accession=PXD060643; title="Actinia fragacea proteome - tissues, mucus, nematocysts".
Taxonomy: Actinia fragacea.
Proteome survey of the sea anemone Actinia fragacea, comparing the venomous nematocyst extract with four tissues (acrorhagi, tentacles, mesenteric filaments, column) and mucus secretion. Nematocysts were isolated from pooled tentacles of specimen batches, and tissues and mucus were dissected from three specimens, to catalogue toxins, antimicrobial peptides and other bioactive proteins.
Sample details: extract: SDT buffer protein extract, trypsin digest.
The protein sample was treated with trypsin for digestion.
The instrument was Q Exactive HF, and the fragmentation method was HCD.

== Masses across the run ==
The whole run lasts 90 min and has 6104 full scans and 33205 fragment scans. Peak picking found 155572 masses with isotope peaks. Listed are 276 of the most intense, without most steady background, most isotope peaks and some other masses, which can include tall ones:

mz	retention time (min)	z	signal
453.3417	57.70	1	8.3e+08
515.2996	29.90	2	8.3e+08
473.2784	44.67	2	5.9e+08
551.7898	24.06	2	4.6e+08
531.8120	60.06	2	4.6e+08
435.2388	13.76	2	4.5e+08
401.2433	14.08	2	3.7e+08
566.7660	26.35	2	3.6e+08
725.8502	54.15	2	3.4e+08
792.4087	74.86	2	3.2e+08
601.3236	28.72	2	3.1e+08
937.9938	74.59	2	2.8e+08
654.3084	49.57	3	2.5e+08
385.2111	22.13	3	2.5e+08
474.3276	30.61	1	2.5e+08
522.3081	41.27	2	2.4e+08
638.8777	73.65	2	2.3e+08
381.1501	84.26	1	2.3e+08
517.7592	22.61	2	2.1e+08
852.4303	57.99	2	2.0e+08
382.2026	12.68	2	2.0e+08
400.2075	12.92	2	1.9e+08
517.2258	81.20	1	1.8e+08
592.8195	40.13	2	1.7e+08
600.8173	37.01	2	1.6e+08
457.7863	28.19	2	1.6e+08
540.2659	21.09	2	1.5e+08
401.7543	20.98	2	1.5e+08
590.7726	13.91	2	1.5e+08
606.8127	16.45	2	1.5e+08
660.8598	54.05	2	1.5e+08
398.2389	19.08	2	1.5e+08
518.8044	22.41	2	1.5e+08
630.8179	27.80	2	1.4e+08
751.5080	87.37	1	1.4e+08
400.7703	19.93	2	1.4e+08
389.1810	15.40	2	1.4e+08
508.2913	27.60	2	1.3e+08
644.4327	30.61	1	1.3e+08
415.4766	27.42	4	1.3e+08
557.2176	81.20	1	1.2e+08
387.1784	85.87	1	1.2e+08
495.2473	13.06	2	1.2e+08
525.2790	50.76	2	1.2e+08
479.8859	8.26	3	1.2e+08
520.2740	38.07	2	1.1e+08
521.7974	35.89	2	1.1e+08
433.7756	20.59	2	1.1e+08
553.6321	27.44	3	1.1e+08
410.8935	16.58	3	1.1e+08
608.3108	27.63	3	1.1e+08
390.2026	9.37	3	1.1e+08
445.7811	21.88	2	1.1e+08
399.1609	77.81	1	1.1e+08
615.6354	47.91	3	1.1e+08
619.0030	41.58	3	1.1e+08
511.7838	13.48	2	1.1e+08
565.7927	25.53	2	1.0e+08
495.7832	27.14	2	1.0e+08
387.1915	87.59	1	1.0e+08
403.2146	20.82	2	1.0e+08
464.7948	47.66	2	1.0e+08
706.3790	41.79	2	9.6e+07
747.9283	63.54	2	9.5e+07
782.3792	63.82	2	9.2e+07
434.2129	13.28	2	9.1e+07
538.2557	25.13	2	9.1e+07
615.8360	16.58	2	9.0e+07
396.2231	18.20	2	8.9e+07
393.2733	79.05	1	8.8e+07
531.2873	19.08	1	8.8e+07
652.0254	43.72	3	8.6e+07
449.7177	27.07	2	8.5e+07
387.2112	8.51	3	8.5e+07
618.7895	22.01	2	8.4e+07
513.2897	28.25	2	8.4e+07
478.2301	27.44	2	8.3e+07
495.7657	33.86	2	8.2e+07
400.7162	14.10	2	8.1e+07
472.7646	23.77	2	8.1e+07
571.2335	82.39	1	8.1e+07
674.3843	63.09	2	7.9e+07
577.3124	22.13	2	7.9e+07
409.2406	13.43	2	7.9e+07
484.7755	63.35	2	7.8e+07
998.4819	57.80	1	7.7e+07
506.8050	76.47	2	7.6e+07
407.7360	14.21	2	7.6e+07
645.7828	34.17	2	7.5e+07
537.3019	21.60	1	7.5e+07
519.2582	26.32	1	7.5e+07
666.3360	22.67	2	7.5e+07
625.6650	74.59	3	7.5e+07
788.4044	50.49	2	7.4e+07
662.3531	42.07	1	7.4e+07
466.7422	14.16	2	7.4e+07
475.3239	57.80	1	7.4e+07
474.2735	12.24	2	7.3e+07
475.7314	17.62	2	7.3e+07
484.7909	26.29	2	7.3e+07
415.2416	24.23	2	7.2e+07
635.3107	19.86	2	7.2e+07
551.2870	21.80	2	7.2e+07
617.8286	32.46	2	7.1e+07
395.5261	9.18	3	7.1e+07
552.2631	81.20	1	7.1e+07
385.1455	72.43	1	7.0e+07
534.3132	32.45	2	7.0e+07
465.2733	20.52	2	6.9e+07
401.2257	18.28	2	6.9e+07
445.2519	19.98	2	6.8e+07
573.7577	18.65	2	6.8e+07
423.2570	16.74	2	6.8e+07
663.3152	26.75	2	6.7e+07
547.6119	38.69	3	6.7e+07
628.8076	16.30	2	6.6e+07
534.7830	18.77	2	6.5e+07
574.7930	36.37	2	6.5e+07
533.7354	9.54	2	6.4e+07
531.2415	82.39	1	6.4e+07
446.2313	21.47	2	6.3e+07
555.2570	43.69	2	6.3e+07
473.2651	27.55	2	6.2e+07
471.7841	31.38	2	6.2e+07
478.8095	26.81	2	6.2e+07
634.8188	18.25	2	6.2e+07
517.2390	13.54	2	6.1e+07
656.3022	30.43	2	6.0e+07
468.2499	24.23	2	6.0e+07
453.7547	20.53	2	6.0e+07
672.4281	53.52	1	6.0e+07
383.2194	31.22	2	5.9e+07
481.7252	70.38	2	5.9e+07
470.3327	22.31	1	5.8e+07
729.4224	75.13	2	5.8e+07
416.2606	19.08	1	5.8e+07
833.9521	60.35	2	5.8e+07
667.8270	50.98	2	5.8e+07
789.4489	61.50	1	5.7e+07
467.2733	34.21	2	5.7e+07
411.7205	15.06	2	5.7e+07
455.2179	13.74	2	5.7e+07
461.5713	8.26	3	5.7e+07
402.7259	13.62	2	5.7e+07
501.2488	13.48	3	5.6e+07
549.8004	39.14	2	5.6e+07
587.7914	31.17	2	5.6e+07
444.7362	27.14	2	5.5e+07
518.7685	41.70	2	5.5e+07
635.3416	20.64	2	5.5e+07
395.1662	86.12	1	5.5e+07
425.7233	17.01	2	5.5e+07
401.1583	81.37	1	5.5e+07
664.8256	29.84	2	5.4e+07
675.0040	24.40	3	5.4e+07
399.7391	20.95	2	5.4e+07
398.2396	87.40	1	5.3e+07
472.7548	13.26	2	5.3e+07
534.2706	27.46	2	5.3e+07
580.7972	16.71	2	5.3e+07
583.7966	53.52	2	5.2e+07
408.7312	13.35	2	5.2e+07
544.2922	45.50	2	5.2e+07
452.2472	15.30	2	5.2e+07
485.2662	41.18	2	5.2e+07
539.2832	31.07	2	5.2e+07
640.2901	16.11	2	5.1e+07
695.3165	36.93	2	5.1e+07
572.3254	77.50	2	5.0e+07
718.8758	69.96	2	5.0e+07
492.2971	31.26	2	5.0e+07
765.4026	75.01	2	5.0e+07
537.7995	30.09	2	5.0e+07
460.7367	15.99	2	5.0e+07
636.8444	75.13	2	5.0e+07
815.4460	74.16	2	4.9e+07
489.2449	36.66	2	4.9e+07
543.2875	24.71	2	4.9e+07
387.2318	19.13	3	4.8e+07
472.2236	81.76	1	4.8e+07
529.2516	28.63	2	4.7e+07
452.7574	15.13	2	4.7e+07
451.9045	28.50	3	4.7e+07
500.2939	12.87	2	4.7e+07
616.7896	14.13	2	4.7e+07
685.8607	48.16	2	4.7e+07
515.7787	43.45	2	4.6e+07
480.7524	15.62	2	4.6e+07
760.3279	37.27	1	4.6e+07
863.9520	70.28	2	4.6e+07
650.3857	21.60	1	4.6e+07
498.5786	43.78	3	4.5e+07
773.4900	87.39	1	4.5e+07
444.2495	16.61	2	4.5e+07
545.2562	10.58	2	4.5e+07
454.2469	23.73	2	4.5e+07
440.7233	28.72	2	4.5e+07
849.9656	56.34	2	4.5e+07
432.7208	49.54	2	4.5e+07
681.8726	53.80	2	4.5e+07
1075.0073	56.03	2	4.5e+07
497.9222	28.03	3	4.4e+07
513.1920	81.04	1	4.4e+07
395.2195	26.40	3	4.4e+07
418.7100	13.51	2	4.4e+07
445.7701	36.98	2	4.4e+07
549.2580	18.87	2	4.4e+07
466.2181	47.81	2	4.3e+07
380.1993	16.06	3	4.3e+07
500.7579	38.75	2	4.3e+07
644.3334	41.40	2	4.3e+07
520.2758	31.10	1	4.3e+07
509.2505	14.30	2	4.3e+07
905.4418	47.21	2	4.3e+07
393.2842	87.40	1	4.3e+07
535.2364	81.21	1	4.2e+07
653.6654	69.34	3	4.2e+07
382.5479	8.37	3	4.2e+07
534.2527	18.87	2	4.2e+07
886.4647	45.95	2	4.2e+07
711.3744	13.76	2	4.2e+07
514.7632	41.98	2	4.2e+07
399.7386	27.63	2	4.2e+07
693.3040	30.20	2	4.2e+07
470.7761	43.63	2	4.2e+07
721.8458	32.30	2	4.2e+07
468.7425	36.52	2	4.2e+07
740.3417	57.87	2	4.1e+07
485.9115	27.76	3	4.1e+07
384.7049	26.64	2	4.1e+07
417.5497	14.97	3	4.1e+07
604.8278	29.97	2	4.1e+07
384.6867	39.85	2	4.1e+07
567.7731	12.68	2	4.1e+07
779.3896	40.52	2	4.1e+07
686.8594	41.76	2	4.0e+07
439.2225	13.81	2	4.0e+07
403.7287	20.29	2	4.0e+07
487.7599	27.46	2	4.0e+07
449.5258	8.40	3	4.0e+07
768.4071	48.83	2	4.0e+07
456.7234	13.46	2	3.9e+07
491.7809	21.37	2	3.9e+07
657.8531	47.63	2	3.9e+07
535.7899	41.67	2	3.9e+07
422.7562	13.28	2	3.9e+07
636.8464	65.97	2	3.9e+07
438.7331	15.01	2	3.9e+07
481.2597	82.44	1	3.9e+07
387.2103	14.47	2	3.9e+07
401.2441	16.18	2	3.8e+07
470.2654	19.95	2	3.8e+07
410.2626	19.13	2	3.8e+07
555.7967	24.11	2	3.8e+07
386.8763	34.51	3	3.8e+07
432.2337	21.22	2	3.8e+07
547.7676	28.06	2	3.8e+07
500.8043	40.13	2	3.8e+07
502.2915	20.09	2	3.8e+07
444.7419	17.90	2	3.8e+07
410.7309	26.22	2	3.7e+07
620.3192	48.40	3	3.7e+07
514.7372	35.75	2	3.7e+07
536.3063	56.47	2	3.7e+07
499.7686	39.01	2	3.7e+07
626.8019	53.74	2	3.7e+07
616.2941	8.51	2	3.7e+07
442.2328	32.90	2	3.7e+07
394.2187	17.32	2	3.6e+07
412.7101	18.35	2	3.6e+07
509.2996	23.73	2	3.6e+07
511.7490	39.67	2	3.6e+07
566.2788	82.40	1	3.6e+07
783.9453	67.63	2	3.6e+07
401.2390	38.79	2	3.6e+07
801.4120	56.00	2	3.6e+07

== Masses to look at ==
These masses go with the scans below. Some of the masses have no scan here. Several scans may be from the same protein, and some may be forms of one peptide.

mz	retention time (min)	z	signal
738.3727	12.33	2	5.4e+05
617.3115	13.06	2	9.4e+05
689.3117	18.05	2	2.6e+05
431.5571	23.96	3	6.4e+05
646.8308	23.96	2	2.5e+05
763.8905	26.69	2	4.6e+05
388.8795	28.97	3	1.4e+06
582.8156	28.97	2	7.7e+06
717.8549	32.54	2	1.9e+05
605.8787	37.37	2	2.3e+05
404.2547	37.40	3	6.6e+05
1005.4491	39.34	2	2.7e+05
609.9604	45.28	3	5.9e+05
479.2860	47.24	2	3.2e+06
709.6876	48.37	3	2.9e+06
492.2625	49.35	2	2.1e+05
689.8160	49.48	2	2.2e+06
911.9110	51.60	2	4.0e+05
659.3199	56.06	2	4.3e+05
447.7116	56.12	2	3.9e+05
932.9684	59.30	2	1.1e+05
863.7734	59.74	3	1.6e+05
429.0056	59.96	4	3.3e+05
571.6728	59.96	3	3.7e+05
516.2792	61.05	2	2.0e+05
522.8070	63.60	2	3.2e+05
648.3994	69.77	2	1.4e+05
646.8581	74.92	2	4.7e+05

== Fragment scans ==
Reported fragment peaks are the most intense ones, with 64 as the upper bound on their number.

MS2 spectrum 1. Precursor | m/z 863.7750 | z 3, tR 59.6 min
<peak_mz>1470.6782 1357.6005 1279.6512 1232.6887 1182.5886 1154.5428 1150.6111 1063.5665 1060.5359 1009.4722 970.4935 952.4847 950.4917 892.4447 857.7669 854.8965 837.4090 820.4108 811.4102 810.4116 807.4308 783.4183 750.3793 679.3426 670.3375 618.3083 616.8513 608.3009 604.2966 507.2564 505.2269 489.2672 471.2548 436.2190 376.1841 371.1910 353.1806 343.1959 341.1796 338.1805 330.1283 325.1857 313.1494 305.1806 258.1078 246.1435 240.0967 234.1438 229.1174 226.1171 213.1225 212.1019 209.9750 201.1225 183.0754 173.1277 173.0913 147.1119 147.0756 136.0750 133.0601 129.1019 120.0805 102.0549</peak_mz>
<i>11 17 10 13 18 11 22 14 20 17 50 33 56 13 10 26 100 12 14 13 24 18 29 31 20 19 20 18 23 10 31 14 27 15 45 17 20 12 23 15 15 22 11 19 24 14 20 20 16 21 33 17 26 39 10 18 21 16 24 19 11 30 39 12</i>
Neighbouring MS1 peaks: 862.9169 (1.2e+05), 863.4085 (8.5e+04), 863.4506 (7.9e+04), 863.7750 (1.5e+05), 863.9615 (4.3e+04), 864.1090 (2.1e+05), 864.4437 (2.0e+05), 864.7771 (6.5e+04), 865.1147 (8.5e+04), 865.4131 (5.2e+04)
Proposed peptides: {"EAGLVSHIYPDKESLISAATAMASK": 0.99}
Protein: Delta(3,5)-Delta(2,4)-dienoyl-CoA isomerase, mitochondrial (LOC116297115, A0A6P8I096, Actinia tenebrosa)
Peak assignments: 837.41 is y9+, 950.49 is y10+, 970.49 is b9+, 201.12 is internal SL, 952.48 is b9-H2O+, 679.34 is y7+, 129.10 is y1-H2O+, 750.38 is y8+, 258.11 is b3+, 807.43 is b8+, 341.18 is internal PDK, 1150.61 is y12+, 173.09 is a2+, 234.14 is y2+, 670.34 is internal PDKESL, 353.18 is b4-H2O+, 1060.54 is y20++, 240.10 is b3-H2O+, 136.08 is imm(Y), 305.18 is y3+, 608.30 is y6+, 1182.59 is b11+, 173.13 is internal SL-CO, 371.19 is b4+, 147.11 is y1+, 338.18 is internal SHI, 436.22 is y4+, 811.41 is b15-H2O++, 1063.57 is y11+, 810.41 is y16++, 820.41 is b15++, 102.05 is a1+, 343.20 is a4+, 507.26 is y5+, 183.08 is b2-H2O+, 857.77 is p-H2O+++, 1279.65 is y13+

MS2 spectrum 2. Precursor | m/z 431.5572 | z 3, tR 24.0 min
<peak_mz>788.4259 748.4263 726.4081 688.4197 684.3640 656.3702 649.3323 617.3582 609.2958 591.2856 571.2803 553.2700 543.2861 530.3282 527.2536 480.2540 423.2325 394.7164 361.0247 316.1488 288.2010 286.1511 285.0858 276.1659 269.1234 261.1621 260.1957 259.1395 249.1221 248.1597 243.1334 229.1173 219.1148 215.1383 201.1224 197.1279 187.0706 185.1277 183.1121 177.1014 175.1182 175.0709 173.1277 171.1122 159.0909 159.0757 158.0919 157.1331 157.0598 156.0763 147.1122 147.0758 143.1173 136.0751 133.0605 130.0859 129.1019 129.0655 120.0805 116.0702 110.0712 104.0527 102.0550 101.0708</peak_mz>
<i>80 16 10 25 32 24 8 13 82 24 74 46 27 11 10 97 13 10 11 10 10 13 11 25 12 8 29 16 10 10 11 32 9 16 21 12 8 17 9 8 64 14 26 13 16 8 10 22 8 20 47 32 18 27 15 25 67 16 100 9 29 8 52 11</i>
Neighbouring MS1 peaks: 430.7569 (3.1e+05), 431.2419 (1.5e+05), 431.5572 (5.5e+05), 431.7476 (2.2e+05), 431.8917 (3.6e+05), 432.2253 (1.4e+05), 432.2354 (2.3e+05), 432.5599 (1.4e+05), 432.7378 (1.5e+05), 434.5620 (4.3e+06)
Proposed peptides: {"ERPSTLEGFTR": 0.99}
Protein: Cilia- and flagella-associated protein 126 (LOC116298241, A0A6P8I3Q2, Actinia tenebrosa)
Peak assignments: 120.08 is imm(F), 480.25 is y4+, 609.30 is y5+, 571.28 is b5+, 175.12 is y1+, 102.06 is a1+, 553.27 is b5-H2O+, 684.36 is b6+, 543.29 is a5+, 276.17 is y2+, 656.37 is a6+, 591.29 is y5-H2O+, 259.14 is y2-NH3+, 215.14 is internal TL, 423.23 is y3+, 286.15 is b2+, 269.12 is b2-NH3+, 197.13 is internal TL-H2O, 243.13 is internal LE, 158.09 is y1-NH3+, 249.12 is internal FT, 159.08 is internal EG-CO, 187.07 is internal EG

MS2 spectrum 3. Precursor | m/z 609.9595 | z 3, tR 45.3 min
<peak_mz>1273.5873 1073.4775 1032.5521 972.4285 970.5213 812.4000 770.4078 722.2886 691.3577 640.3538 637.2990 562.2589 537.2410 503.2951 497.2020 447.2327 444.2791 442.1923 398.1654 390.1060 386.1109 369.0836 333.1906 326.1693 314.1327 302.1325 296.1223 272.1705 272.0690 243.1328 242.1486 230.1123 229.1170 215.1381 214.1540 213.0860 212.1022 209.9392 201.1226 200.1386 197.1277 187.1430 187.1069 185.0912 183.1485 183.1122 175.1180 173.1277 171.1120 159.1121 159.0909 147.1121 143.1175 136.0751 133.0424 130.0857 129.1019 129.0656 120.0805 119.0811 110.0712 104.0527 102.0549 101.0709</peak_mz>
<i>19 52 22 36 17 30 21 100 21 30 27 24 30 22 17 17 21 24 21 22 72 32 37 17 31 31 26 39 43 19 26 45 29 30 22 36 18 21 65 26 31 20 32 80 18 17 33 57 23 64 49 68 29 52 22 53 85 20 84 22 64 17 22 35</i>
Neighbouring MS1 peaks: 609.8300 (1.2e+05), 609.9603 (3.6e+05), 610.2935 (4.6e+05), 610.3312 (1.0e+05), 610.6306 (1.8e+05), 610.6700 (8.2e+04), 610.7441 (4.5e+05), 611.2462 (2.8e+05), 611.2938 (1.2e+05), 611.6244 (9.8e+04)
Proposed peptides: {"DPTQITVTC(+57.02)GDHGLWK": 0.99}
Protein: Sushi, von Willebrand factor type A, EGF and pentraxin domain-containing protein 1-like (LOC116290653, A0A6P8HLT5, Actinia tenebrosa)
Peak assignments: 129.10 is y1-H2O+, 185.09 is a2+, 147.11 is y1+, 110.07 is imm(H), 130.09 is y1-NH3+, 1073.48 is b10+, 159.09 is imm(W), 333.19 is y2+, 213.09 is b2+, 972.43 is y8+, 101.07 is imm(Q), 314.13 is b3+, 812.40 is y7+, 640.35 is y5+, 537.24 is y9++, 637.30 is y11++, 296.12 is b3-H2O+, 442.19 is b4+, 133.04 is imm(C(cam)), 503.30 is y4+, 1273.59 is y11+

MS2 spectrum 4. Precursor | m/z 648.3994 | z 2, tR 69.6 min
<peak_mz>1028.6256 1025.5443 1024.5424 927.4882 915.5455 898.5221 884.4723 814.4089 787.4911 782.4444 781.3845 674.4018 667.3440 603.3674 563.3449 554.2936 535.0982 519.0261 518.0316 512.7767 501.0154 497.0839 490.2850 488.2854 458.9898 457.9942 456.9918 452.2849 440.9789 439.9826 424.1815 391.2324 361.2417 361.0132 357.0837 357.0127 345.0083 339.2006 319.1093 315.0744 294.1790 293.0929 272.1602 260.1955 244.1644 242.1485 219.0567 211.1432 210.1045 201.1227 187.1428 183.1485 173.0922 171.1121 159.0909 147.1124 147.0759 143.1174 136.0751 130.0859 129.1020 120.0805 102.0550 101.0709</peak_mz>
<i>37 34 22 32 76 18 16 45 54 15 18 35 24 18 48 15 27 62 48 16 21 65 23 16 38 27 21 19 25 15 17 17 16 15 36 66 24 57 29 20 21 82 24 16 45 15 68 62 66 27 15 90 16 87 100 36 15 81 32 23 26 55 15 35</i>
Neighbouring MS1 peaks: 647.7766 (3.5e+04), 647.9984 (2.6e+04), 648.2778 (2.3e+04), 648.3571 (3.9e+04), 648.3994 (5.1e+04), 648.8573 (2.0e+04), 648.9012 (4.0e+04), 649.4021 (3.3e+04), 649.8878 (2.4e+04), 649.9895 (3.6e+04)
Proposed peptides: {"GIPLQIALETLK": 0.99}
Protein: Ribokinase (LOC116299856, A0A6P8IB40, Actinia tenebrosa)
Peak assignments: 171.11 is b2+, 143.12 is a2+, 915.55 is y8+, 339.20 is internal PLQ, 787.49 is y7+, 563.34 is y10++, 1028.63 is y9+, 147.11 is y1+, 101.07 is imm(Q), 674.40 is y6+, 129.10 is y1-H2O+, 490.29 is y4+, 130.09 is y1-NH3+, 452.28 is internal IPLQ, 603.37 is y5+, 898.52 is y8-NH3+, 361.24 is y3+, 260.20 is y2+, 102.06 is imm(E)

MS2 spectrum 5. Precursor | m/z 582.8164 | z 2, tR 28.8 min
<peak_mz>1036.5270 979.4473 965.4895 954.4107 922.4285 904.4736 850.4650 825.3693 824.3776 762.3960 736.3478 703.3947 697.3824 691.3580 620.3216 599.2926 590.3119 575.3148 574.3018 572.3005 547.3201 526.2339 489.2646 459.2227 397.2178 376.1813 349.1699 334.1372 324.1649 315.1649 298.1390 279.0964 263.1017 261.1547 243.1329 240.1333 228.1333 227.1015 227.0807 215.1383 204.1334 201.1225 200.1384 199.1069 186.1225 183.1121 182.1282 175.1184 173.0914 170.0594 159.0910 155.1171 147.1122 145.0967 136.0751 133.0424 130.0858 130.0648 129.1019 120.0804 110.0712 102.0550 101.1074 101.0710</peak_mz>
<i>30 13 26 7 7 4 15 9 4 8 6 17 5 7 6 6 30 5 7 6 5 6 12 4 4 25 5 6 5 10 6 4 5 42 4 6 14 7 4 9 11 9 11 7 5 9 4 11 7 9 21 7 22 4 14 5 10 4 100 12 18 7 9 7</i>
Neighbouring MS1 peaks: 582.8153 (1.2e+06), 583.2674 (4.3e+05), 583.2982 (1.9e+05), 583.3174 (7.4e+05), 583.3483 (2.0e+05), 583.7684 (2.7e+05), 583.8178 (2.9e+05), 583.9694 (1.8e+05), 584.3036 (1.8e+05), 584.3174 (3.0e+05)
Proposed peptides: {"FADKIIESGGK": 0.98}
Protein: Mitochondrial chaperone BCS1 (LOC116288917, A0A6P8HGC9, Actinia tenebrosa)
Peak assignments: 129.10 is y1-H2O+, 261.15 is y3+, 590.31 is y6+, 147.11 is y1+, 703.39 is y7+, 120.08 is imm(F), 204.13 is y2+, 130.09 is y1-NH3+, 315.16 is internal ADK, 101.11 is imm(K), 574.30 is p-NH3++, 102.06 is imm(E), 334.14 is b3+, 572.30 is y6-H2O+, 186.12 is y2-H2O+, 547.32 is a5+, 575.31 is b5+, 904.47 is b8+, 459.22 is y5-H2O+

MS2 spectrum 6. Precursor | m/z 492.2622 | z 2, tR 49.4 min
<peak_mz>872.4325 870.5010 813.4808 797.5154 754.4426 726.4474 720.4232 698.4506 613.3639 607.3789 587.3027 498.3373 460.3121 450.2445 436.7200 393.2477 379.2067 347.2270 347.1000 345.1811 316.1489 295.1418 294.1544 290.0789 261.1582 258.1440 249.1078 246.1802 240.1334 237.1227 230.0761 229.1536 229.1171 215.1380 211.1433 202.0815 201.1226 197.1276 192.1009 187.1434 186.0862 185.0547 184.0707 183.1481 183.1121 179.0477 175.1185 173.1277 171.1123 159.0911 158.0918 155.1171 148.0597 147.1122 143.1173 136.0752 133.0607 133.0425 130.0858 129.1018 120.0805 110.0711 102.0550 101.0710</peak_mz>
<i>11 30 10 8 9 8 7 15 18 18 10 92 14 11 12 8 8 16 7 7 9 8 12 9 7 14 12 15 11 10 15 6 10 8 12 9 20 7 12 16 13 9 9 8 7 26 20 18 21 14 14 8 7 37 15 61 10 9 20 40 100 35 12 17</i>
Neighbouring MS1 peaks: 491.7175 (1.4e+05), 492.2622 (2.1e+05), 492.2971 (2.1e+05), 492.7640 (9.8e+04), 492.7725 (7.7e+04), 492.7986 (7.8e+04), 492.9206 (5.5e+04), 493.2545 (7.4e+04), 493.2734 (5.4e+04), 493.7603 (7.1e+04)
Proposed peptides: {"NDFFLTVK": 0.99}
Protein: Cysteine--tRNA ligase, cytoplasmic (LOC116294167, A0A6P8HY84, Actinia tenebrosa)
Peak assignments: 120.08 is imm(F), 129.10 is y1-H2O+, 147.11 is y1+, 130.09 is y1-NH3+, 607.38 is y5+, 347.23 is y3+, 246.18 is y2+, 230.08 is b2+, 460.31 is y4+, 202.08 is a2+, 754.44 is y6+, 229.15 is y2-NH3+

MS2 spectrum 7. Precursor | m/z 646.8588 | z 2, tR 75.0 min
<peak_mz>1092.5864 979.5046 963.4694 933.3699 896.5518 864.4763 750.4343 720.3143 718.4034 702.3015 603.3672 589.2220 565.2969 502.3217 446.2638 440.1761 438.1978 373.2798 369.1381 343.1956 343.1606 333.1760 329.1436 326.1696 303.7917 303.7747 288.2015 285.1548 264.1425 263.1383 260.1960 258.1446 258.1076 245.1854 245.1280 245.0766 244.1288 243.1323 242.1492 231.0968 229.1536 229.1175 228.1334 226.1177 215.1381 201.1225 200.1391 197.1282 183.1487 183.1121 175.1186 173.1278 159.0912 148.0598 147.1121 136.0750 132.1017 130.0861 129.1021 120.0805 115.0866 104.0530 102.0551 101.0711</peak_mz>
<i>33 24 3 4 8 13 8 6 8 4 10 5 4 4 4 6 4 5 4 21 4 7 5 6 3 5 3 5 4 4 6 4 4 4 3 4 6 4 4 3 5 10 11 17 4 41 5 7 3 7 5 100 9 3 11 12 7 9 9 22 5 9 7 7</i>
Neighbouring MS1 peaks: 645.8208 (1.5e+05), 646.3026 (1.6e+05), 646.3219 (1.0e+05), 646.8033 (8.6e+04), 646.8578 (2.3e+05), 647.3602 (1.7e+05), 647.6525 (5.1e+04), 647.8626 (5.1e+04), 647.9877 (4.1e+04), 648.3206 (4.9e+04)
Proposed peptides: {"SILDNFTEILK": 0.99}
Protein: Mediator of RNA polymerase II transcription subunit 22 (LOC116298216, A0A6P8I1P0, Actinia tenebrosa)
Peak assignments: 173.13 is a2+, 201.12 is b2+, 1092.59 is y9+, 979.50 is y8+, 120.08 is imm(F), 864.48 is y7+, 147.11 is y1+, 603.37 is y5+, 229.12 is internal LD, 130.09 is y1-NH3+, 129.10 is y1-H2O+, 750.43 is y6+, 102.06 is imm(E), 183.11 is b2-H2O+, 260.20 is y2+, 373.28 is y3+, 343.16 is internal LDN, 243.13 is internal EI, 215.14 is internal EI-CO, 502.32 is y4+, 231.10 is internal TE

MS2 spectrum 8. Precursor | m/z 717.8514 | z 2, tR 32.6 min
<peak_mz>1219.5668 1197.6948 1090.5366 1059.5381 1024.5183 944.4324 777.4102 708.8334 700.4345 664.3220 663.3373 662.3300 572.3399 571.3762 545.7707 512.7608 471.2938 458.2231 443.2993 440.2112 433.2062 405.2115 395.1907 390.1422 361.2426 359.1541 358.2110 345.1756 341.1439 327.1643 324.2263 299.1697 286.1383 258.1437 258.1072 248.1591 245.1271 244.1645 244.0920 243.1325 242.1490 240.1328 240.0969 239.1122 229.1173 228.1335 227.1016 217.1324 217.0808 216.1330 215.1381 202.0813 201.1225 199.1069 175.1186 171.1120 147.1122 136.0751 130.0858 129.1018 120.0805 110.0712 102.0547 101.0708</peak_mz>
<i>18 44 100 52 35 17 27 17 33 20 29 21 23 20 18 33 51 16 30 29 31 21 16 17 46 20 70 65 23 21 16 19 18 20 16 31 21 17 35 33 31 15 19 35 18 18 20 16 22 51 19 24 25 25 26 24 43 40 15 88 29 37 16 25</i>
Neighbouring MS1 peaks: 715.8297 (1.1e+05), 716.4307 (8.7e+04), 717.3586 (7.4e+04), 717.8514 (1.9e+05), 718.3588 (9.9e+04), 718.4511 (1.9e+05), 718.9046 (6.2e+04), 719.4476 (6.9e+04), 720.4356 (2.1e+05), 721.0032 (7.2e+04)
Proposed peptides: {"SKEPDVFENIEK": 0.85, "none of these": 0.15}
Protein: Metalloendopeptidase (LOC116295106, A0A6P8HTF8, Actinia tenebrosa)
Peak assignments: 1090.54 is y9+, 129.10 is y1-H2O+, 345.18 is b3+, 216.13 is b2+, 147.11 is y1+, 120.08 is imm(F), 199.11 is b2-NH3+, 327.16 is b3-H2O+, 258.14 is y2-H2O+, 1219.57 is y10+, 545.77 is y9++, 102.05 is imm(E), 130.09 is y1-NH3+

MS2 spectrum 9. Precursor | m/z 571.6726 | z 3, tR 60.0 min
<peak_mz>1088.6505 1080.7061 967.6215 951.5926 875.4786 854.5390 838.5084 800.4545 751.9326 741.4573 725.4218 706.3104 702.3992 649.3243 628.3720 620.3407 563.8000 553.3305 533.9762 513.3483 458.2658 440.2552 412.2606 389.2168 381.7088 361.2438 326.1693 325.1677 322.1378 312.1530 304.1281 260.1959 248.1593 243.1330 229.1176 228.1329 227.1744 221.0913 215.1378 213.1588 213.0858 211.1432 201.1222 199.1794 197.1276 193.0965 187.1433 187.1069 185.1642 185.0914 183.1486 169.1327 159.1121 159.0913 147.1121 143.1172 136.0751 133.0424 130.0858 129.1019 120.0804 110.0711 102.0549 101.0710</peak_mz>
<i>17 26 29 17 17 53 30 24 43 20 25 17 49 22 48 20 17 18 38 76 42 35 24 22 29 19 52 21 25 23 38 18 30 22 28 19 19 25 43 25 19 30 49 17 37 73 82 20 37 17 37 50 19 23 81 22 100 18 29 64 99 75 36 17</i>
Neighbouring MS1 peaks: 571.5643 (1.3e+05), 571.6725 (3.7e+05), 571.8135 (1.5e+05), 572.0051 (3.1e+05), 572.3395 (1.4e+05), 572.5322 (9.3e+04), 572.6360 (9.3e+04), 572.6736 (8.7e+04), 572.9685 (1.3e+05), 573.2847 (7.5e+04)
Proposed peptides: {"LPVDSLHILNHLLTK": 0.99}
Protein: mRNA m(6)A methyltransferase (LOC116297498, A0A6P8I229, Actinia tenebrosa)
Peak assignments: 147.11 is y1+, 110.07 is imm(H), 129.10 is y1-H2O+, 702.40 is y12++, 751.93 is y13++, 533.98 is y14+++, 183.15 is a2+, 211.14 is b2+, 248.16 is y2+, 838.51 is y7+, 381.71 is b7++, 130.09 is y1-NH3+, 725.42 is y6+, 800.45 is y14++, 312.15 is internal PVD, 649.32 is internal PVDSLH, 620.34 is b11++, 361.24 is y3+, 1088.65 is y9+, 951.59 is y8+

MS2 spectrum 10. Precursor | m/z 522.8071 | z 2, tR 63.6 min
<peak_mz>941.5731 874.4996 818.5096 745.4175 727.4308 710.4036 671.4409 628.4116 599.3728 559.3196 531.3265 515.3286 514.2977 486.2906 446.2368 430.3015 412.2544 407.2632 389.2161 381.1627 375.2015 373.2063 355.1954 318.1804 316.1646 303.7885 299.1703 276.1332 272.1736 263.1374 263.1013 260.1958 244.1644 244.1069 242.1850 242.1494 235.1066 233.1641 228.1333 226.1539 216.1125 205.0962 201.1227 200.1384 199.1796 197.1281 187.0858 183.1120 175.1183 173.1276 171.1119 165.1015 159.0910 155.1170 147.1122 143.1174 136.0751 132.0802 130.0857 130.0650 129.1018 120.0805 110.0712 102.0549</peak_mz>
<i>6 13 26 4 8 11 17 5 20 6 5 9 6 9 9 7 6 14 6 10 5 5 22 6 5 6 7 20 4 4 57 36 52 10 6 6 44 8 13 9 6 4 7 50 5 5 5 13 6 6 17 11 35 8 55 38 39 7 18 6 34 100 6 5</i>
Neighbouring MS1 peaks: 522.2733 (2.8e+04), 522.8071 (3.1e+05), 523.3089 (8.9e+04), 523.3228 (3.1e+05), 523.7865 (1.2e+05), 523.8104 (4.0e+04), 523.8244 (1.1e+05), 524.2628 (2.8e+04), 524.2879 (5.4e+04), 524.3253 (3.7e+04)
Proposed peptides: {"GLFQLLEPK": 0.99}
Protein: V-type proton ATPase subunit E-like (LOC116298582, A0A6P8IBP6, Actinia tenebrosa)
Peak assignments: 120.08 is imm(F), 147.11 is y1+, 244.16 is y2+, 143.12 is a2+, 129.10 is y1-H2O+, 355.20 is y3-H2O+, 599.37 is y5+, 130.09 is y1-NH3+, 171.11 is b2+, 874.50 is y7+, 710.40 is y6-NH3+, 226.15 is y2-H2O+, 446.24 is b4+, 486.29 is y4+, 727.43 is y6+, 389.22 is internal LFQ, 514.30 is p-NH3++, 559.32 is b5+, 318.18 is b3+, 531.33 is a5+, 373.21 is y3+, 102.05 is imm(E)

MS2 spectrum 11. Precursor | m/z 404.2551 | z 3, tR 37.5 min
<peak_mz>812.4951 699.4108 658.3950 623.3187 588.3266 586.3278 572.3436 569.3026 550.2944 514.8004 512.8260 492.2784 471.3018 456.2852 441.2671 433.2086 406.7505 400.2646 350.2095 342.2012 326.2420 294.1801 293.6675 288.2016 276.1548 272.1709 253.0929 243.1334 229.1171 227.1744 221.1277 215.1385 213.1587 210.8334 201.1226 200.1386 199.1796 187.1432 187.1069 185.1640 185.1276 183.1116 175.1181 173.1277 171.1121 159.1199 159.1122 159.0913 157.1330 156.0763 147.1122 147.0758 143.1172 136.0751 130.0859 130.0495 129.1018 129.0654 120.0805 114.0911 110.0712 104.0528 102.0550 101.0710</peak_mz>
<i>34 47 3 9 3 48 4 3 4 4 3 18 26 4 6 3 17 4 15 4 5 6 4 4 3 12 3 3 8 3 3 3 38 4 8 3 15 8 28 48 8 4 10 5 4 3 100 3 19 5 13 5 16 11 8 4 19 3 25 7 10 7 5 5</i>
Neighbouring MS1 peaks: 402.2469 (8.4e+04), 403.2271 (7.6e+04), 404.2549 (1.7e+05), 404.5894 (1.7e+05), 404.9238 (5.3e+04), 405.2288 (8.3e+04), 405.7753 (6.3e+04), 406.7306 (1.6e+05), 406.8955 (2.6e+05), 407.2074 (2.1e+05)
Proposed peptides: {"SVLVIIDAKPR": 0.99}
Protein: 26S proteasome non-ATPase regulatory subunit 7 (LOC116298975, A0A6P8I663, Actinia tenebrosa)
Peak assignments: 159.11 is a2+, 185.16 is internal VL-CO, 586.33 is y5+, 699.41 is y6+, 213.16 is internal VL, 812.50 is y7+, 187.11 is b2+, 471.30 is y4+, 406.75 is y7++, 199.18 is internal II-CO, 350.21 is y6++, 272.17 is y2+, 175.12 is y1+, 229.12 is internal ID, 201.12 is internal ID-CO, 441.27 is internal VIID, 326.24 is internal LVI, 456.29 is y8++, 293.67 is y5++, 342.20 is internal IID, 400.26 is y3+, 512.83 is y9++, 227.17 is internal II, 200.14 is internal AK, 569.30 is y5-NH3+

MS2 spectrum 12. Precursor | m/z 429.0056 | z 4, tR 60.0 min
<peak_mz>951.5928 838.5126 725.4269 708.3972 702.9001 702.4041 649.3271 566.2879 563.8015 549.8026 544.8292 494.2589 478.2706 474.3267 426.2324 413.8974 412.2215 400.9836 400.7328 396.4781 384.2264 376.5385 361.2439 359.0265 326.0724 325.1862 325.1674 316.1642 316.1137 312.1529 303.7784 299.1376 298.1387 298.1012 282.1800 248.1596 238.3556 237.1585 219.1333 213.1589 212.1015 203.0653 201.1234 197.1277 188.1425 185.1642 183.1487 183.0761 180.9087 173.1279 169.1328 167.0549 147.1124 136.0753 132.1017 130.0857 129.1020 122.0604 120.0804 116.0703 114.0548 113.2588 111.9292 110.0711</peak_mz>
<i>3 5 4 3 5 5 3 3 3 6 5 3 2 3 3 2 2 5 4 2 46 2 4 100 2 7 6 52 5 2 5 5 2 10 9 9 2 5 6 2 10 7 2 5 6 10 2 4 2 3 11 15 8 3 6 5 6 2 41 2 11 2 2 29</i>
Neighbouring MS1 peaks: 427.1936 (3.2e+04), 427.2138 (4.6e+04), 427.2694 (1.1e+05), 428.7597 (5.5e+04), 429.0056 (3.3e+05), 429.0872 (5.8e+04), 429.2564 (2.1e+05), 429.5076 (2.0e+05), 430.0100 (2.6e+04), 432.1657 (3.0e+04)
Same neutral mass as scan 9, in a different charge state and at about the same time. Recurring here: scan 9's y1+, y2+, y3+, y6+, y7+, y8+ and y12++.
Proposed peptides: {"LPVDSLHILNHLLTK": 0.99}
Protein: mRNA m(6)A methyltransferase (LOC116297498, A0A6P8I229, Actinia tenebrosa)
Peak assignments: 110.07 is imm(H), 248.16 is y2+, 147.11 is y1+, 129.10 is y1-H2O+, 702.90 is y12++ 13C, 544.83 is y9++, 838.51 is y7+, 702.40 is y12++, 400.98 is y14++++ 13C, 130.09 is y1-NH3+, 400.73 is y14++++, 361.24 is y3+, 725.43 is y6+, 494.26 is b5-H2O+, 951.59 is y8+, 474.33 is y4+, 708.40 is y6-NH3+, 183.15 is a2+, 413.90 is b11+++, 116.07 is y2-NH3++

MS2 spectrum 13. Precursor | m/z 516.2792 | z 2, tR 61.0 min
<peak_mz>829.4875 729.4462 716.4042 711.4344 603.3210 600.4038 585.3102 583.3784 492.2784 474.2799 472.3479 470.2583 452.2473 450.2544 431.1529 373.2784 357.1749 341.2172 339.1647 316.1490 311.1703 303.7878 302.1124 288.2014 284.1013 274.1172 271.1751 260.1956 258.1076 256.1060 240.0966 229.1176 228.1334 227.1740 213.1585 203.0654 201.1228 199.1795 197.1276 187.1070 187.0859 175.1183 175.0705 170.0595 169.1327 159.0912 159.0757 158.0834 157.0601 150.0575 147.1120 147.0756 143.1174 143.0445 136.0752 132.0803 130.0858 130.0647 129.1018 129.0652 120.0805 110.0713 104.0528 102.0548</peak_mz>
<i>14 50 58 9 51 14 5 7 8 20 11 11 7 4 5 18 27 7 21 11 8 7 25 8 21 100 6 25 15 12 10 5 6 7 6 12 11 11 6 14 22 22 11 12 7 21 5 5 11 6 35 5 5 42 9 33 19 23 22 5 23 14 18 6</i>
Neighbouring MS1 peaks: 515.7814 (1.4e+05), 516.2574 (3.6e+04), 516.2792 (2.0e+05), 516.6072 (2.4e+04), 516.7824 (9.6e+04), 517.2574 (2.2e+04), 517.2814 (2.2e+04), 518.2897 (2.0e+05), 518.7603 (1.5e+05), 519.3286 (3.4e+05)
Proposed peptides: {"SDIIEWLR": 0.98}
Protein: Monoglyceride lipase-like (LOC116303292, A0A6P8IQG9, Actinia tenebrosa)
Peak assignments: 716.40 is y5+, 603.32 is y4+, 175.12 is y1+, 159.09 is imm(W), 474.28 is y3+, 829.49 is y6+, 203.07 is b2+, 175.07 is a2+, 316.15 is b3+, 288.20 is y2+, 271.18 is y2-NH3+, 102.05 is imm(E), 585.31 is y4-H2O+
Apparently also in the isolation window: DWEQVLLK, 2+, precursor 515.78. Ions: 147.11 is y1+, 260.20 is y2+, 302.11 is b2+, 373.28 is y3+, 431.15 is b3+, 472.35 is y4+, 600.40 is y5+, 729.45 is y6+

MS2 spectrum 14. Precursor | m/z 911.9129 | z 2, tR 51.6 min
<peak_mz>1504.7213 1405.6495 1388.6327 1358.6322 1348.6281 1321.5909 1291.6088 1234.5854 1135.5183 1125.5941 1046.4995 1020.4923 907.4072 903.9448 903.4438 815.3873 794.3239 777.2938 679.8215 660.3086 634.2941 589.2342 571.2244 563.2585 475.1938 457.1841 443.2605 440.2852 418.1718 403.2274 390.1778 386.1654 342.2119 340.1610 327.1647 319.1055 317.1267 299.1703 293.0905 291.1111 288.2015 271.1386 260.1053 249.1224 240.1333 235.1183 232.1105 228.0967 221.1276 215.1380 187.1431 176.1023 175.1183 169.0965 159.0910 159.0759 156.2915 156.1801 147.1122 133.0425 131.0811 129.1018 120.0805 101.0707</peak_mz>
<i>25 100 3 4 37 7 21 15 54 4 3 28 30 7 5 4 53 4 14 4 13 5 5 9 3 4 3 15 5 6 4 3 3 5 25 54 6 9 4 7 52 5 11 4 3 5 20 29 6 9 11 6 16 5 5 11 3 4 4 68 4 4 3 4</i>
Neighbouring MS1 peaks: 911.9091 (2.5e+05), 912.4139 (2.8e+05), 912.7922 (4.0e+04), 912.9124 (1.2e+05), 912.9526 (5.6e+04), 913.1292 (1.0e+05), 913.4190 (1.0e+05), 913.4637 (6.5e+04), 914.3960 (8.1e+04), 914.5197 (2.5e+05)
Proposed peptides: {"SAC(+57.02)IGGGVDLVC(+57.02)AC(+57.02)DIR": 0.95}
Protein: Delta(3,5)-Delta(2,4)-dienoyl-CoA isomerase, mitochondrial (LOC116297115, A0A6P8I096, Actinia tenebrosa)
Peak assignments: 133.04 is imm(C(cam)), 319.11 is b3+, 794.32 is y6+, 288.20 is y2+, 1504.72 is y14+, 175.12 is y1+, 634.29 is y5+, 159.08 is b2+, 563.26 is y4+, 291.11 is a3+, 403.23 is y3+, 271.14 is internal GGGV, 777.29 is y6-NH3+, 131.08 is a2+

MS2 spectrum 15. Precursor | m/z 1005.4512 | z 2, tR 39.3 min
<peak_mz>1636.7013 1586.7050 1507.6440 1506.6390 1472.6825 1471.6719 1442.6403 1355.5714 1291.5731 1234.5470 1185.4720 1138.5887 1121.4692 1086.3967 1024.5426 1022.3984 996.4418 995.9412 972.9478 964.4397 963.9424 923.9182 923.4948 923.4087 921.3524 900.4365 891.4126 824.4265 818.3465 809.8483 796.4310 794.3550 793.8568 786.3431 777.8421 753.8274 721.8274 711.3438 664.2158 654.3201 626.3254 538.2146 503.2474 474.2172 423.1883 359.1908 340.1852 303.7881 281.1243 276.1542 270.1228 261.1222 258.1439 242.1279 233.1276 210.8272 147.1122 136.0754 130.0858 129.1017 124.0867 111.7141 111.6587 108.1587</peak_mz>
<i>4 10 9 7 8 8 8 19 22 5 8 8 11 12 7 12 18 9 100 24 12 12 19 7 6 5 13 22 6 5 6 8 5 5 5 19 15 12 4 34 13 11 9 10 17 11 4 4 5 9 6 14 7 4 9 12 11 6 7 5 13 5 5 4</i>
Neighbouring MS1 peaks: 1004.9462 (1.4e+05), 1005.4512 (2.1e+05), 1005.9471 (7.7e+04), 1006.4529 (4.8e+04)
Proposed peptides: no confident match

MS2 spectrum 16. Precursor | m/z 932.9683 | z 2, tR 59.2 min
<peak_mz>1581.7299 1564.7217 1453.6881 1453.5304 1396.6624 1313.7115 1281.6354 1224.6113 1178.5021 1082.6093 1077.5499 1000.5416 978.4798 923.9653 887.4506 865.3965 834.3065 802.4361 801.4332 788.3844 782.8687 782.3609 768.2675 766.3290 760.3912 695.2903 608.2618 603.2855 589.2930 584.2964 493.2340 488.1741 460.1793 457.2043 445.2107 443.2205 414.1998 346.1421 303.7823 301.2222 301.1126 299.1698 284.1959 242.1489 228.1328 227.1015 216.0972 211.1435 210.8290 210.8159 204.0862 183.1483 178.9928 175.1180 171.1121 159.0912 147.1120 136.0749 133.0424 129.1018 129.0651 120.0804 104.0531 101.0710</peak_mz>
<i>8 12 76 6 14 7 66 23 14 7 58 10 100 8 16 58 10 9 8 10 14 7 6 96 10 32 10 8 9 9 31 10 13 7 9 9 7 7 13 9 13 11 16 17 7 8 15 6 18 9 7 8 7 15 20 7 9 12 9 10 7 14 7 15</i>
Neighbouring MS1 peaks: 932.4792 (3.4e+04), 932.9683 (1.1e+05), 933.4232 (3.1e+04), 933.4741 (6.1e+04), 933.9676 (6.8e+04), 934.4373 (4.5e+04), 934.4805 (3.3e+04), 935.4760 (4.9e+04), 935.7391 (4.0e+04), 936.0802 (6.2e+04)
Proposed peptides: {"IGIQGDGFVLVASDSSSGR": 0.99}
Protein: Proteasome subunit beta (LOC116289355, A0A6P8HAD0, Actinia tenebrosa)
Peak assignments: 978.48 is y10+, 766.33 is y8+, 1453.69 is y15+, 1281.64 is y13+, 1077.55 is y11+, 865.40 is y9+, 695.29 is y7+, 493.23 is y5+, 1224.61 is y12+, 171.11 is b2+, 242.15 is internal IQ, 284.20 is b3+, 887.45 is b9+, 101.07 is imm(Q), 175.12 is y1+, 1396.66 is y14+, 782.87 is y16-NH3++, 120.08 is imm(F), 301.11 is internal QGD, 1564.72 is y16-NH3+, 299.17 is internal GIQ, 788.38 is b8+, 760.39 is a8+, 608.26 is y6+, 1000.54 is b10+, 584.30 is b6+, 1581.73 is y16+, 923.97 is p-H2O++, 782.36 is y16-H2O++

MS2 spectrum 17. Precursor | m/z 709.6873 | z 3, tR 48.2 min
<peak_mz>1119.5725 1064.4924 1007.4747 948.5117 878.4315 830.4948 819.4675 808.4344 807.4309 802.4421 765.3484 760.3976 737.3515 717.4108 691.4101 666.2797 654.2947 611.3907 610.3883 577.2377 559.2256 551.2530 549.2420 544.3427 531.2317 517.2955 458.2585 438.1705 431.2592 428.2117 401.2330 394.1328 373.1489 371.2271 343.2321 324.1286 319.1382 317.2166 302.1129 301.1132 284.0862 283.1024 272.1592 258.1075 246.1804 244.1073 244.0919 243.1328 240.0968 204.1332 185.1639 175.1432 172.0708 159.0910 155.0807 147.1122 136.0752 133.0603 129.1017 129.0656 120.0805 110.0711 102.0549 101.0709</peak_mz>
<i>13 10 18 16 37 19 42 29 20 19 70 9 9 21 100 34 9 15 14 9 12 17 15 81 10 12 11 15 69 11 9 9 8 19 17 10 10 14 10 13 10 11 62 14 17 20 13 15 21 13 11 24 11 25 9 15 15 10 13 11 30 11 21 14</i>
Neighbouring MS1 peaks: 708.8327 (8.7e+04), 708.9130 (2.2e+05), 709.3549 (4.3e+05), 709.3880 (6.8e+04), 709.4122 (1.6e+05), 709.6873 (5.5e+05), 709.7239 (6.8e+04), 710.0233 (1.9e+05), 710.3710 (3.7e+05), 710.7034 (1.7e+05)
Proposed peptides: no peptide assigned

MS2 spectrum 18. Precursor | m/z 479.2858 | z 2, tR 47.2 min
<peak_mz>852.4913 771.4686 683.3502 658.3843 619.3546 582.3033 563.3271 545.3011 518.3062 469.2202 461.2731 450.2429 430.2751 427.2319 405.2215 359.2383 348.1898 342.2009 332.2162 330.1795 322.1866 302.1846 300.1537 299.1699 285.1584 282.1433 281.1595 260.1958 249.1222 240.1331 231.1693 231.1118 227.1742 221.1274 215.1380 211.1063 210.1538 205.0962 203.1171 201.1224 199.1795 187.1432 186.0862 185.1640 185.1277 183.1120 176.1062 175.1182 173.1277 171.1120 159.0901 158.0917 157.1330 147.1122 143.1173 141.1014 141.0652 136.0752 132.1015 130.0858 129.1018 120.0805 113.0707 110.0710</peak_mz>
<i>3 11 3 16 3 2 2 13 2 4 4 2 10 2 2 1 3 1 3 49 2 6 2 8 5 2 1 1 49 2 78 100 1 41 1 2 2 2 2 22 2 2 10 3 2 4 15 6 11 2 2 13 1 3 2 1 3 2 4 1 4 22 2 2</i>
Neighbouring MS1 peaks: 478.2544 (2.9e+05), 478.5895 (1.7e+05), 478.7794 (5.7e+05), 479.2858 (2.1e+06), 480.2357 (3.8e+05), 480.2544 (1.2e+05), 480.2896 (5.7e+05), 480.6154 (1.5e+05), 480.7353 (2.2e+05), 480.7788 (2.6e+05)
Proposed peptides: {"NALIDALAR picked at isotope +1": 0.90}
Protein: Tripeptidyl-peptidase 2 (LOC116291795, A0A6P8HGB2, Actinia tenebrosa)
Peak assignments: 658.38 is y6+, 545.30 is y5+, 158.09 is a2+, 771.47 is y7+, 430.28 is y4+, 186.09 is b2+, 299.17 is b3+, 175.12 is y1+, 282.14 is b3-NH3+, 281.16 is b3-H2O+, 359.24 is y3+

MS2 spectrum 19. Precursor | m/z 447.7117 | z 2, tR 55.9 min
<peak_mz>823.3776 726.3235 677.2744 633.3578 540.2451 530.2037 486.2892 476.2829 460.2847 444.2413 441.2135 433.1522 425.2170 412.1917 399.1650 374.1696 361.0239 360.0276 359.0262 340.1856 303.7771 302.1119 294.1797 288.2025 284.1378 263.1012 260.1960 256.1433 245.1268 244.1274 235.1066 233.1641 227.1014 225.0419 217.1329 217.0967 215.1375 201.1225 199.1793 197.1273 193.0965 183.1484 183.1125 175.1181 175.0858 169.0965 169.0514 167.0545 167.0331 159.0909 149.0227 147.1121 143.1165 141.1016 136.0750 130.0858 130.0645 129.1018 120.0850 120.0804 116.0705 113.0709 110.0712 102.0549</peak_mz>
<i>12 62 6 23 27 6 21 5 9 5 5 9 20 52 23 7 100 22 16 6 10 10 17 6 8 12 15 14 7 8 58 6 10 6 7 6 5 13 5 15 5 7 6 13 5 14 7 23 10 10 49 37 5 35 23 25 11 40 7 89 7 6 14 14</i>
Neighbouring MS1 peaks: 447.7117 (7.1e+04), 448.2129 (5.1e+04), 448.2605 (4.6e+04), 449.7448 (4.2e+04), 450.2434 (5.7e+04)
Proposed peptides: {"APWDMFK": 0.99}
Protein: Cysteine--tRNA ligase, cytoplasmic (LOC116294167, A0A6P8HY84, Actinia tenebrosa)
Peak assignments: 120.08 is imm(F), 726.32 is y5+, 412.19 is y6++, 129.10 is y1-H2O+, 147.11 is y1+, 141.10 is a2+, 540.25 is y4+, 130.09 is y1-NH3+, 399.17 is internal PWD, 425.22 is y3+, 294.18 is y2+, 169.10 is b2+, 823.38 is y6+, 159.09 is imm(W), 433.15 is internal WDM, 530.20 is internal PWDM, 677.27 is internal PWDMF

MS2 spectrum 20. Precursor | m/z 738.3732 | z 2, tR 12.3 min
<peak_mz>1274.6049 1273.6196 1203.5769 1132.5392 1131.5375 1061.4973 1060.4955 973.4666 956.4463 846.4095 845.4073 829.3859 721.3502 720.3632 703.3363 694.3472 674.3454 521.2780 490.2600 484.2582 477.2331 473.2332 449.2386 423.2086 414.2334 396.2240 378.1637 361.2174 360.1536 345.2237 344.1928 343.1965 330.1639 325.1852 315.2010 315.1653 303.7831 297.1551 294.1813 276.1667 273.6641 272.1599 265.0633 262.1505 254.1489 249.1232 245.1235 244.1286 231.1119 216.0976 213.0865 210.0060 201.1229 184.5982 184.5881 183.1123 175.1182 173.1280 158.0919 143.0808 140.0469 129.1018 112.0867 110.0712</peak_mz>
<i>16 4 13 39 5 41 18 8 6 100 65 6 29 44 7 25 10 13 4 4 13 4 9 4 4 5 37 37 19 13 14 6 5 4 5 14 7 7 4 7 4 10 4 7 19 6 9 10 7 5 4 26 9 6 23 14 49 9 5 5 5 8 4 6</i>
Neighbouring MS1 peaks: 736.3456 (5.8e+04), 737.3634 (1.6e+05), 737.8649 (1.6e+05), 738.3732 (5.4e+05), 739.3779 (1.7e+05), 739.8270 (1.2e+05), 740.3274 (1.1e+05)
Proposed peptides: {"VTAAASQPQNTETR picked at isotope +2": 0.99}
Protein: Hydrocephalus-inducing protein-like (LOC116302109, A0A6P8IK96, Actinia tenebrosa)
Peak assignments: 846.41 is y7+ 13C, 845.41 is y7+, 175.12 is y1+, 1061.50 is y9+ 13C, 1132.54 is y10+ 13C, 254.15 is b3-H2O+, 1060.50 is y9+, 183.11 is b2-H2O+, 315.17 is internal TAAA, 272.16 is b3+, 244.13 is internal TAA, 201.12 is b2+, 173.13 is a2+, 973.47 is y8+, 276.17 is y2+, 343.20 is b4+, 956.45 is y8-NH3+, 396.22 is b5-H2O+, 1131.54 is y10+, 315.20 is a4+, 158.09 is y1-NH3+, 423.21 is y7++, 325.19 is b4-H2O+, 414.23 is b5+, 1273.62 is y12+, 112.09 is imm(R-NH3)

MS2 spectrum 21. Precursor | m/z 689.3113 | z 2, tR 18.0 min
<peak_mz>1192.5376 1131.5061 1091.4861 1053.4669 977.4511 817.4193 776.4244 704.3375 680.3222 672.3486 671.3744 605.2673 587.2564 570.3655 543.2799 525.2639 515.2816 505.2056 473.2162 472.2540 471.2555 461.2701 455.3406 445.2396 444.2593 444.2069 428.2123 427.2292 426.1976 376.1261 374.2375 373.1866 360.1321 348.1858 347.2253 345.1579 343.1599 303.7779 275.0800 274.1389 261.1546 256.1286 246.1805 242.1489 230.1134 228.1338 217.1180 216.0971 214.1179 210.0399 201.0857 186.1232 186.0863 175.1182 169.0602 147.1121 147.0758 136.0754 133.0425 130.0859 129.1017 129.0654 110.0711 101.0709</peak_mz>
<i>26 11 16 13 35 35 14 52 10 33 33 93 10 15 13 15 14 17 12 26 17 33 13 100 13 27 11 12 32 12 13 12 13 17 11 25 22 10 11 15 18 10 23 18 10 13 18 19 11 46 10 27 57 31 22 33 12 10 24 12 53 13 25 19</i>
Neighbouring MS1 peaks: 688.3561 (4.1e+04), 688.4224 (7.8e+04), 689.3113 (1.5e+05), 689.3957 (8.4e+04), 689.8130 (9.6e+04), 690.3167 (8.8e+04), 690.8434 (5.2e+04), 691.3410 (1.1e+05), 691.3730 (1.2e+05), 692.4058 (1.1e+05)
Proposed peptides: {"GQTNC(+57.02)LVC(+57.02)PSNK": 0.99}
Protein: Sushi, von Willebrand factor type A, EGF and pentraxin domain-containing protein 1-like (LOC116290653, A0A6P8HLT5, Actinia tenebrosa)
Peak assignments: 445.24 is y4+, 605.27 is y5+, 186.09 is b2+, 129.10 is y1-H2O+, 704.34 is y6+, 817.42 is y7+, 977.45 is y8+, 147.11 is y1+, 1192.54 is y10+, 133.04 is imm(C(cam)), 169.06 is b2-NH3+, 101.07 is imm(Q), 261.15 is y2+, 348.19 is y3+, 1091.49 is y9+, 130.09 is y1-NH3+, 427.23 is y4-H2O+, 373.19 is internal C(+57.02)LV, 376.13 is internal TNC(+57.02), 428.21 is y4-NH3+, 587.26 is y5-H2O+

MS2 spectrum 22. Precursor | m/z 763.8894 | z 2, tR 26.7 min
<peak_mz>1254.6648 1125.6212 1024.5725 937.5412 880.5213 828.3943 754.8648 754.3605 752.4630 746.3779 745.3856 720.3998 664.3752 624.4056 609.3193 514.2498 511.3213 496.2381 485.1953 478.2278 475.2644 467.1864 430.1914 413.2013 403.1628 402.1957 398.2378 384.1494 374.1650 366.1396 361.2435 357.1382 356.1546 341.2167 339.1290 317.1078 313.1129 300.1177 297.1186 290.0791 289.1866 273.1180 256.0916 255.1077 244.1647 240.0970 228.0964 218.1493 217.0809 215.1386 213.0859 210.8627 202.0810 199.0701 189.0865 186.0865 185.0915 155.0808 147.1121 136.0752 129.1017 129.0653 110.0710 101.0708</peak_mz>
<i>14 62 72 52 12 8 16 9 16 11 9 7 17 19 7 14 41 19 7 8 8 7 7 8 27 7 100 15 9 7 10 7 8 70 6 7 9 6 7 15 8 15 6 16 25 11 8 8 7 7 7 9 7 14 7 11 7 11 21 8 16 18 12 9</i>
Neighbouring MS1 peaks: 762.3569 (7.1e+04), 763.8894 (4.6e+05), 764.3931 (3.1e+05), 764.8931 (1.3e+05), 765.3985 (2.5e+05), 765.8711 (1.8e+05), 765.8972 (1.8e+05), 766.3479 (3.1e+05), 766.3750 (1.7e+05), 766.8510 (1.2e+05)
Proposed peptides: {"AGGSETSGQQILGPPK": 0.99}
Protein: NSFL1 cofactor p47-like (LOC116308623, A0A6P8JB93, Actinia tenebrosa)
Peak assignments: 398.24 is y4+, 1024.57 is y10+, 341.22 is y3+, 1125.62 is y11+, 937.54 is y9+, 511.32 is y5+, 244.16 is y2+, 147.11 is y1+, 624.41 is y6+, 129.07 is b2+, 129.10 is y1-H2O+, 752.46 is y7+, 255.11 is b4-H2O+, 384.15 is b5-H2O+, 273.12 is b4+, 199.07 is internal SE-H2O, 1254.66 is y12+, 880.52 is y8+, 186.09 is b3+, 155.08 is internal GP, 101.07 is a2+, 374.17 is internal TSGQ, 217.08 is internal SE, 485.20 is b6-H2O+, 202.08 is internal GGS, 189.09 is internal TS

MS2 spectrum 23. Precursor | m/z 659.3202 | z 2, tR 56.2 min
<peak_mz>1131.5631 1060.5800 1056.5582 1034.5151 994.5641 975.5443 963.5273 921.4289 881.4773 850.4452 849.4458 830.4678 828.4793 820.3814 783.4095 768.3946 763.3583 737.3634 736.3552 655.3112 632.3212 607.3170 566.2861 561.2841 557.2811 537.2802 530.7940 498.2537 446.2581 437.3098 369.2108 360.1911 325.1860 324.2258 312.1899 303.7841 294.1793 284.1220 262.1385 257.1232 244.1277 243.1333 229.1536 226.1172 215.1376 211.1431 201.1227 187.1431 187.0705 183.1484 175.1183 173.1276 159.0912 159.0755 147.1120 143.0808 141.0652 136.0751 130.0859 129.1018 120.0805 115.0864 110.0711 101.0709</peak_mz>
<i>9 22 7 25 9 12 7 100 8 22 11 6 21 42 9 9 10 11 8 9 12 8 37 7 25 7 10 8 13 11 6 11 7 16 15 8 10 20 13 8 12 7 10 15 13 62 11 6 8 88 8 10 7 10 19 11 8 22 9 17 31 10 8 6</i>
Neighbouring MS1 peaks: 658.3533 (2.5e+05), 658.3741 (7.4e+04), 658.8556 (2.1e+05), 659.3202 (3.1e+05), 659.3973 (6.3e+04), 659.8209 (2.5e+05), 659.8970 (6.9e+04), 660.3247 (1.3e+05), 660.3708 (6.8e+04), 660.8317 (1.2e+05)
Proposed peptides: {"ADPLTGMADALDK": 0.99}
Protein: Sorting nexin-30-like (LOC116300180, A0A6P8IBU1, Actinia tenebrosa)
Peak assignments: 921.43 is y9+, 820.38 is y8+, 566.29 is y11++, 557.28 is y11-H2O++, 1034.52 is y10+, 284.12 is b3+, 147.11 is y1+, 129.10 is y1-H2O+, 312.19 is internal PLT, 446.26 is y4+, 262.14 is y2+, 244.13 is y2-H2O+, 632.32 is y6+, 159.08 is a2+, 763.36 is y7+, 294.18 is internal PLT-H2O, 1131.56 is y11+, 130.09 is y1-NH3+, 498.25 is b5+, 187.07 is b2+, 561.28 is y5+, 369.21 is internal PLTG

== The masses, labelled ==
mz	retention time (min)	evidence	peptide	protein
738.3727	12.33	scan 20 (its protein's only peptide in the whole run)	VTAAASQPQNTETR picked at isotope +2	Hydrocephalus-inducing protein-like (A0A6P8IK96) (rests on one peptide)
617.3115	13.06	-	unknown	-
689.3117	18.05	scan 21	GQTNC(+57.02)LVC(+57.02)PSNK	Sushi, von Willebrand factor type A, EGF and pentraxin domain-containing protein 1-like (A0A6P8HLT5)
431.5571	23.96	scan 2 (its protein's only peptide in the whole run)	ERPSTLEGFTR	Cilia- and flagella-associated protein 126 (A0A6P8I3Q2) (rests on one peptide)
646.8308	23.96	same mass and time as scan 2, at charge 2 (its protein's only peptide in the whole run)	ERPSTLEGFTR	Cilia- and flagella-associated protein 126 (A0A6P8I3Q2) (rests on one peptide)
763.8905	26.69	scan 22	AGGSETSGQQILGPPK	NSFL1 cofactor p47-like (A0A6P8JB93)
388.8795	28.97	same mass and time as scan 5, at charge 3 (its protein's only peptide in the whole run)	FADKIIESGGK	Mitochondrial chaperone BCS1 (A0A6P8HGC9) (rests on one peptide)
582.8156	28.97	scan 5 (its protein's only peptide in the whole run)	FADKIIESGGK	Mitochondrial chaperone BCS1 (A0A6P8HGC9) (rests on one peptide)
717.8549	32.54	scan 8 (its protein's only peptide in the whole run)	SKEPDVFENIEK	Metalloendopeptidase (A0A6P8HTF8) (rests on one peptide)
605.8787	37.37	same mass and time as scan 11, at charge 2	SVLVIIDAKPR	26S proteasome non-ATPase regulatory subunit 7 (A0A6P8I663)
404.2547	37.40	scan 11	SVLVIIDAKPR	26S proteasome non-ATPase regulatory subunit 7 (A0A6P8I663)
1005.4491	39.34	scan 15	unknown	-
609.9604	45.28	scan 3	DPTQITVTC(+57.02)GDHGLWK	Sushi, von Willebrand factor type A, EGF and pentraxin domain-containing protein 1-like (A0A6P8HLT5)
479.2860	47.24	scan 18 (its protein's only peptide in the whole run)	NALIDALAR picked at isotope +1	Tripeptidyl-peptidase 2 (A0A6P8HGB2) (rests on one peptide)
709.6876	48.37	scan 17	unknown	-
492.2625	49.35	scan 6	NDFFLTVK	Cysteine--tRNA ligase, cytoplasmic (A0A6P8HY84)
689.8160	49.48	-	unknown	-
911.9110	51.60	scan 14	SAC(+57.02)IGGGVDLVC(+57.02)AC(+57.02)DIR	Delta(3,5)-Delta(2,4)-dienoyl-CoA isomerase, mitochondrial (A0A6P8I096)
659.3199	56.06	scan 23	ADPLTGMADALDK	Sorting nexin-30-like (A0A6P8IBU1)
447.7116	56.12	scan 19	APWDMFK	Cysteine--tRNA ligase, cytoplasmic (A0A6P8HY84)
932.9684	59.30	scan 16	IGIQGDGFVLVASDSSSGR	Proteasome subunit beta (A0A6P8HAD0)
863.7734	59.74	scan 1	EAGLVSHIYPDKESLISAATAMASK	Delta(3,5)-Delta(2,4)-dienoyl-CoA isomerase, mitochondrial (A0A6P8I096)
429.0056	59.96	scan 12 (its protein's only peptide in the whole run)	LPVDSLHILNHLLTK	mRNA m(6)A methyltransferase (A0A6P8I229) (rests on one peptide)
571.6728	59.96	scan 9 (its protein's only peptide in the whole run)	LPVDSLHILNHLLTK	mRNA m(6)A methyltransferase (A0A6P8I229) (rests on one peptide)
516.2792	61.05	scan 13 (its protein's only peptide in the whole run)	SDIIEWLR	Monoglyceride lipase-like (A0A6P8IQG9) (rests on one peptide)
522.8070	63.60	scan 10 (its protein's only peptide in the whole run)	GLFQLLEPK	V-type proton ATPase subunit E-like (A0A6P8IBP6) (rests on one peptide)
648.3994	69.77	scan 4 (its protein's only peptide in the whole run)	GIPLQIALETLK	Ribokinase (A0A6P8IB40) (rests on one peptide)
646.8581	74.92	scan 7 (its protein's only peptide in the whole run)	SILDNFTEILK	Mediator of RNA polymerase II transcription subunit 22 (A0A6P8I1P0) (rests on one peptide)

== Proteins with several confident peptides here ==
- Scans 1 and 14: 2 peptides of Delta(3,5)-Delta(2,4)-dienoyl-CoA isomerase, mitochondrial (LOC116297115, A0A6P8I096, Actinia tenebrosa). These scans cover residues 166-182 and 236-260 of its 322 residues.
- Scans 3 and 21: 2 peptides of Sushi, von Willebrand factor type A, EGF and pentraxin domain-containing protein 1-like (LOC116290653, A0A6P8HLT5, Actinia tenebrosa). These scans cover residues 313-328 and 731-742 of its 870 residues.
- Scans 6 and 19: 2 peptides of Cysteine--tRNA ligase, cytoplasmic (LOC116294167, A0A6P8HY84, Actinia tenebrosa). These scans cover residues 485-492 and 712-718 of its 779 residues.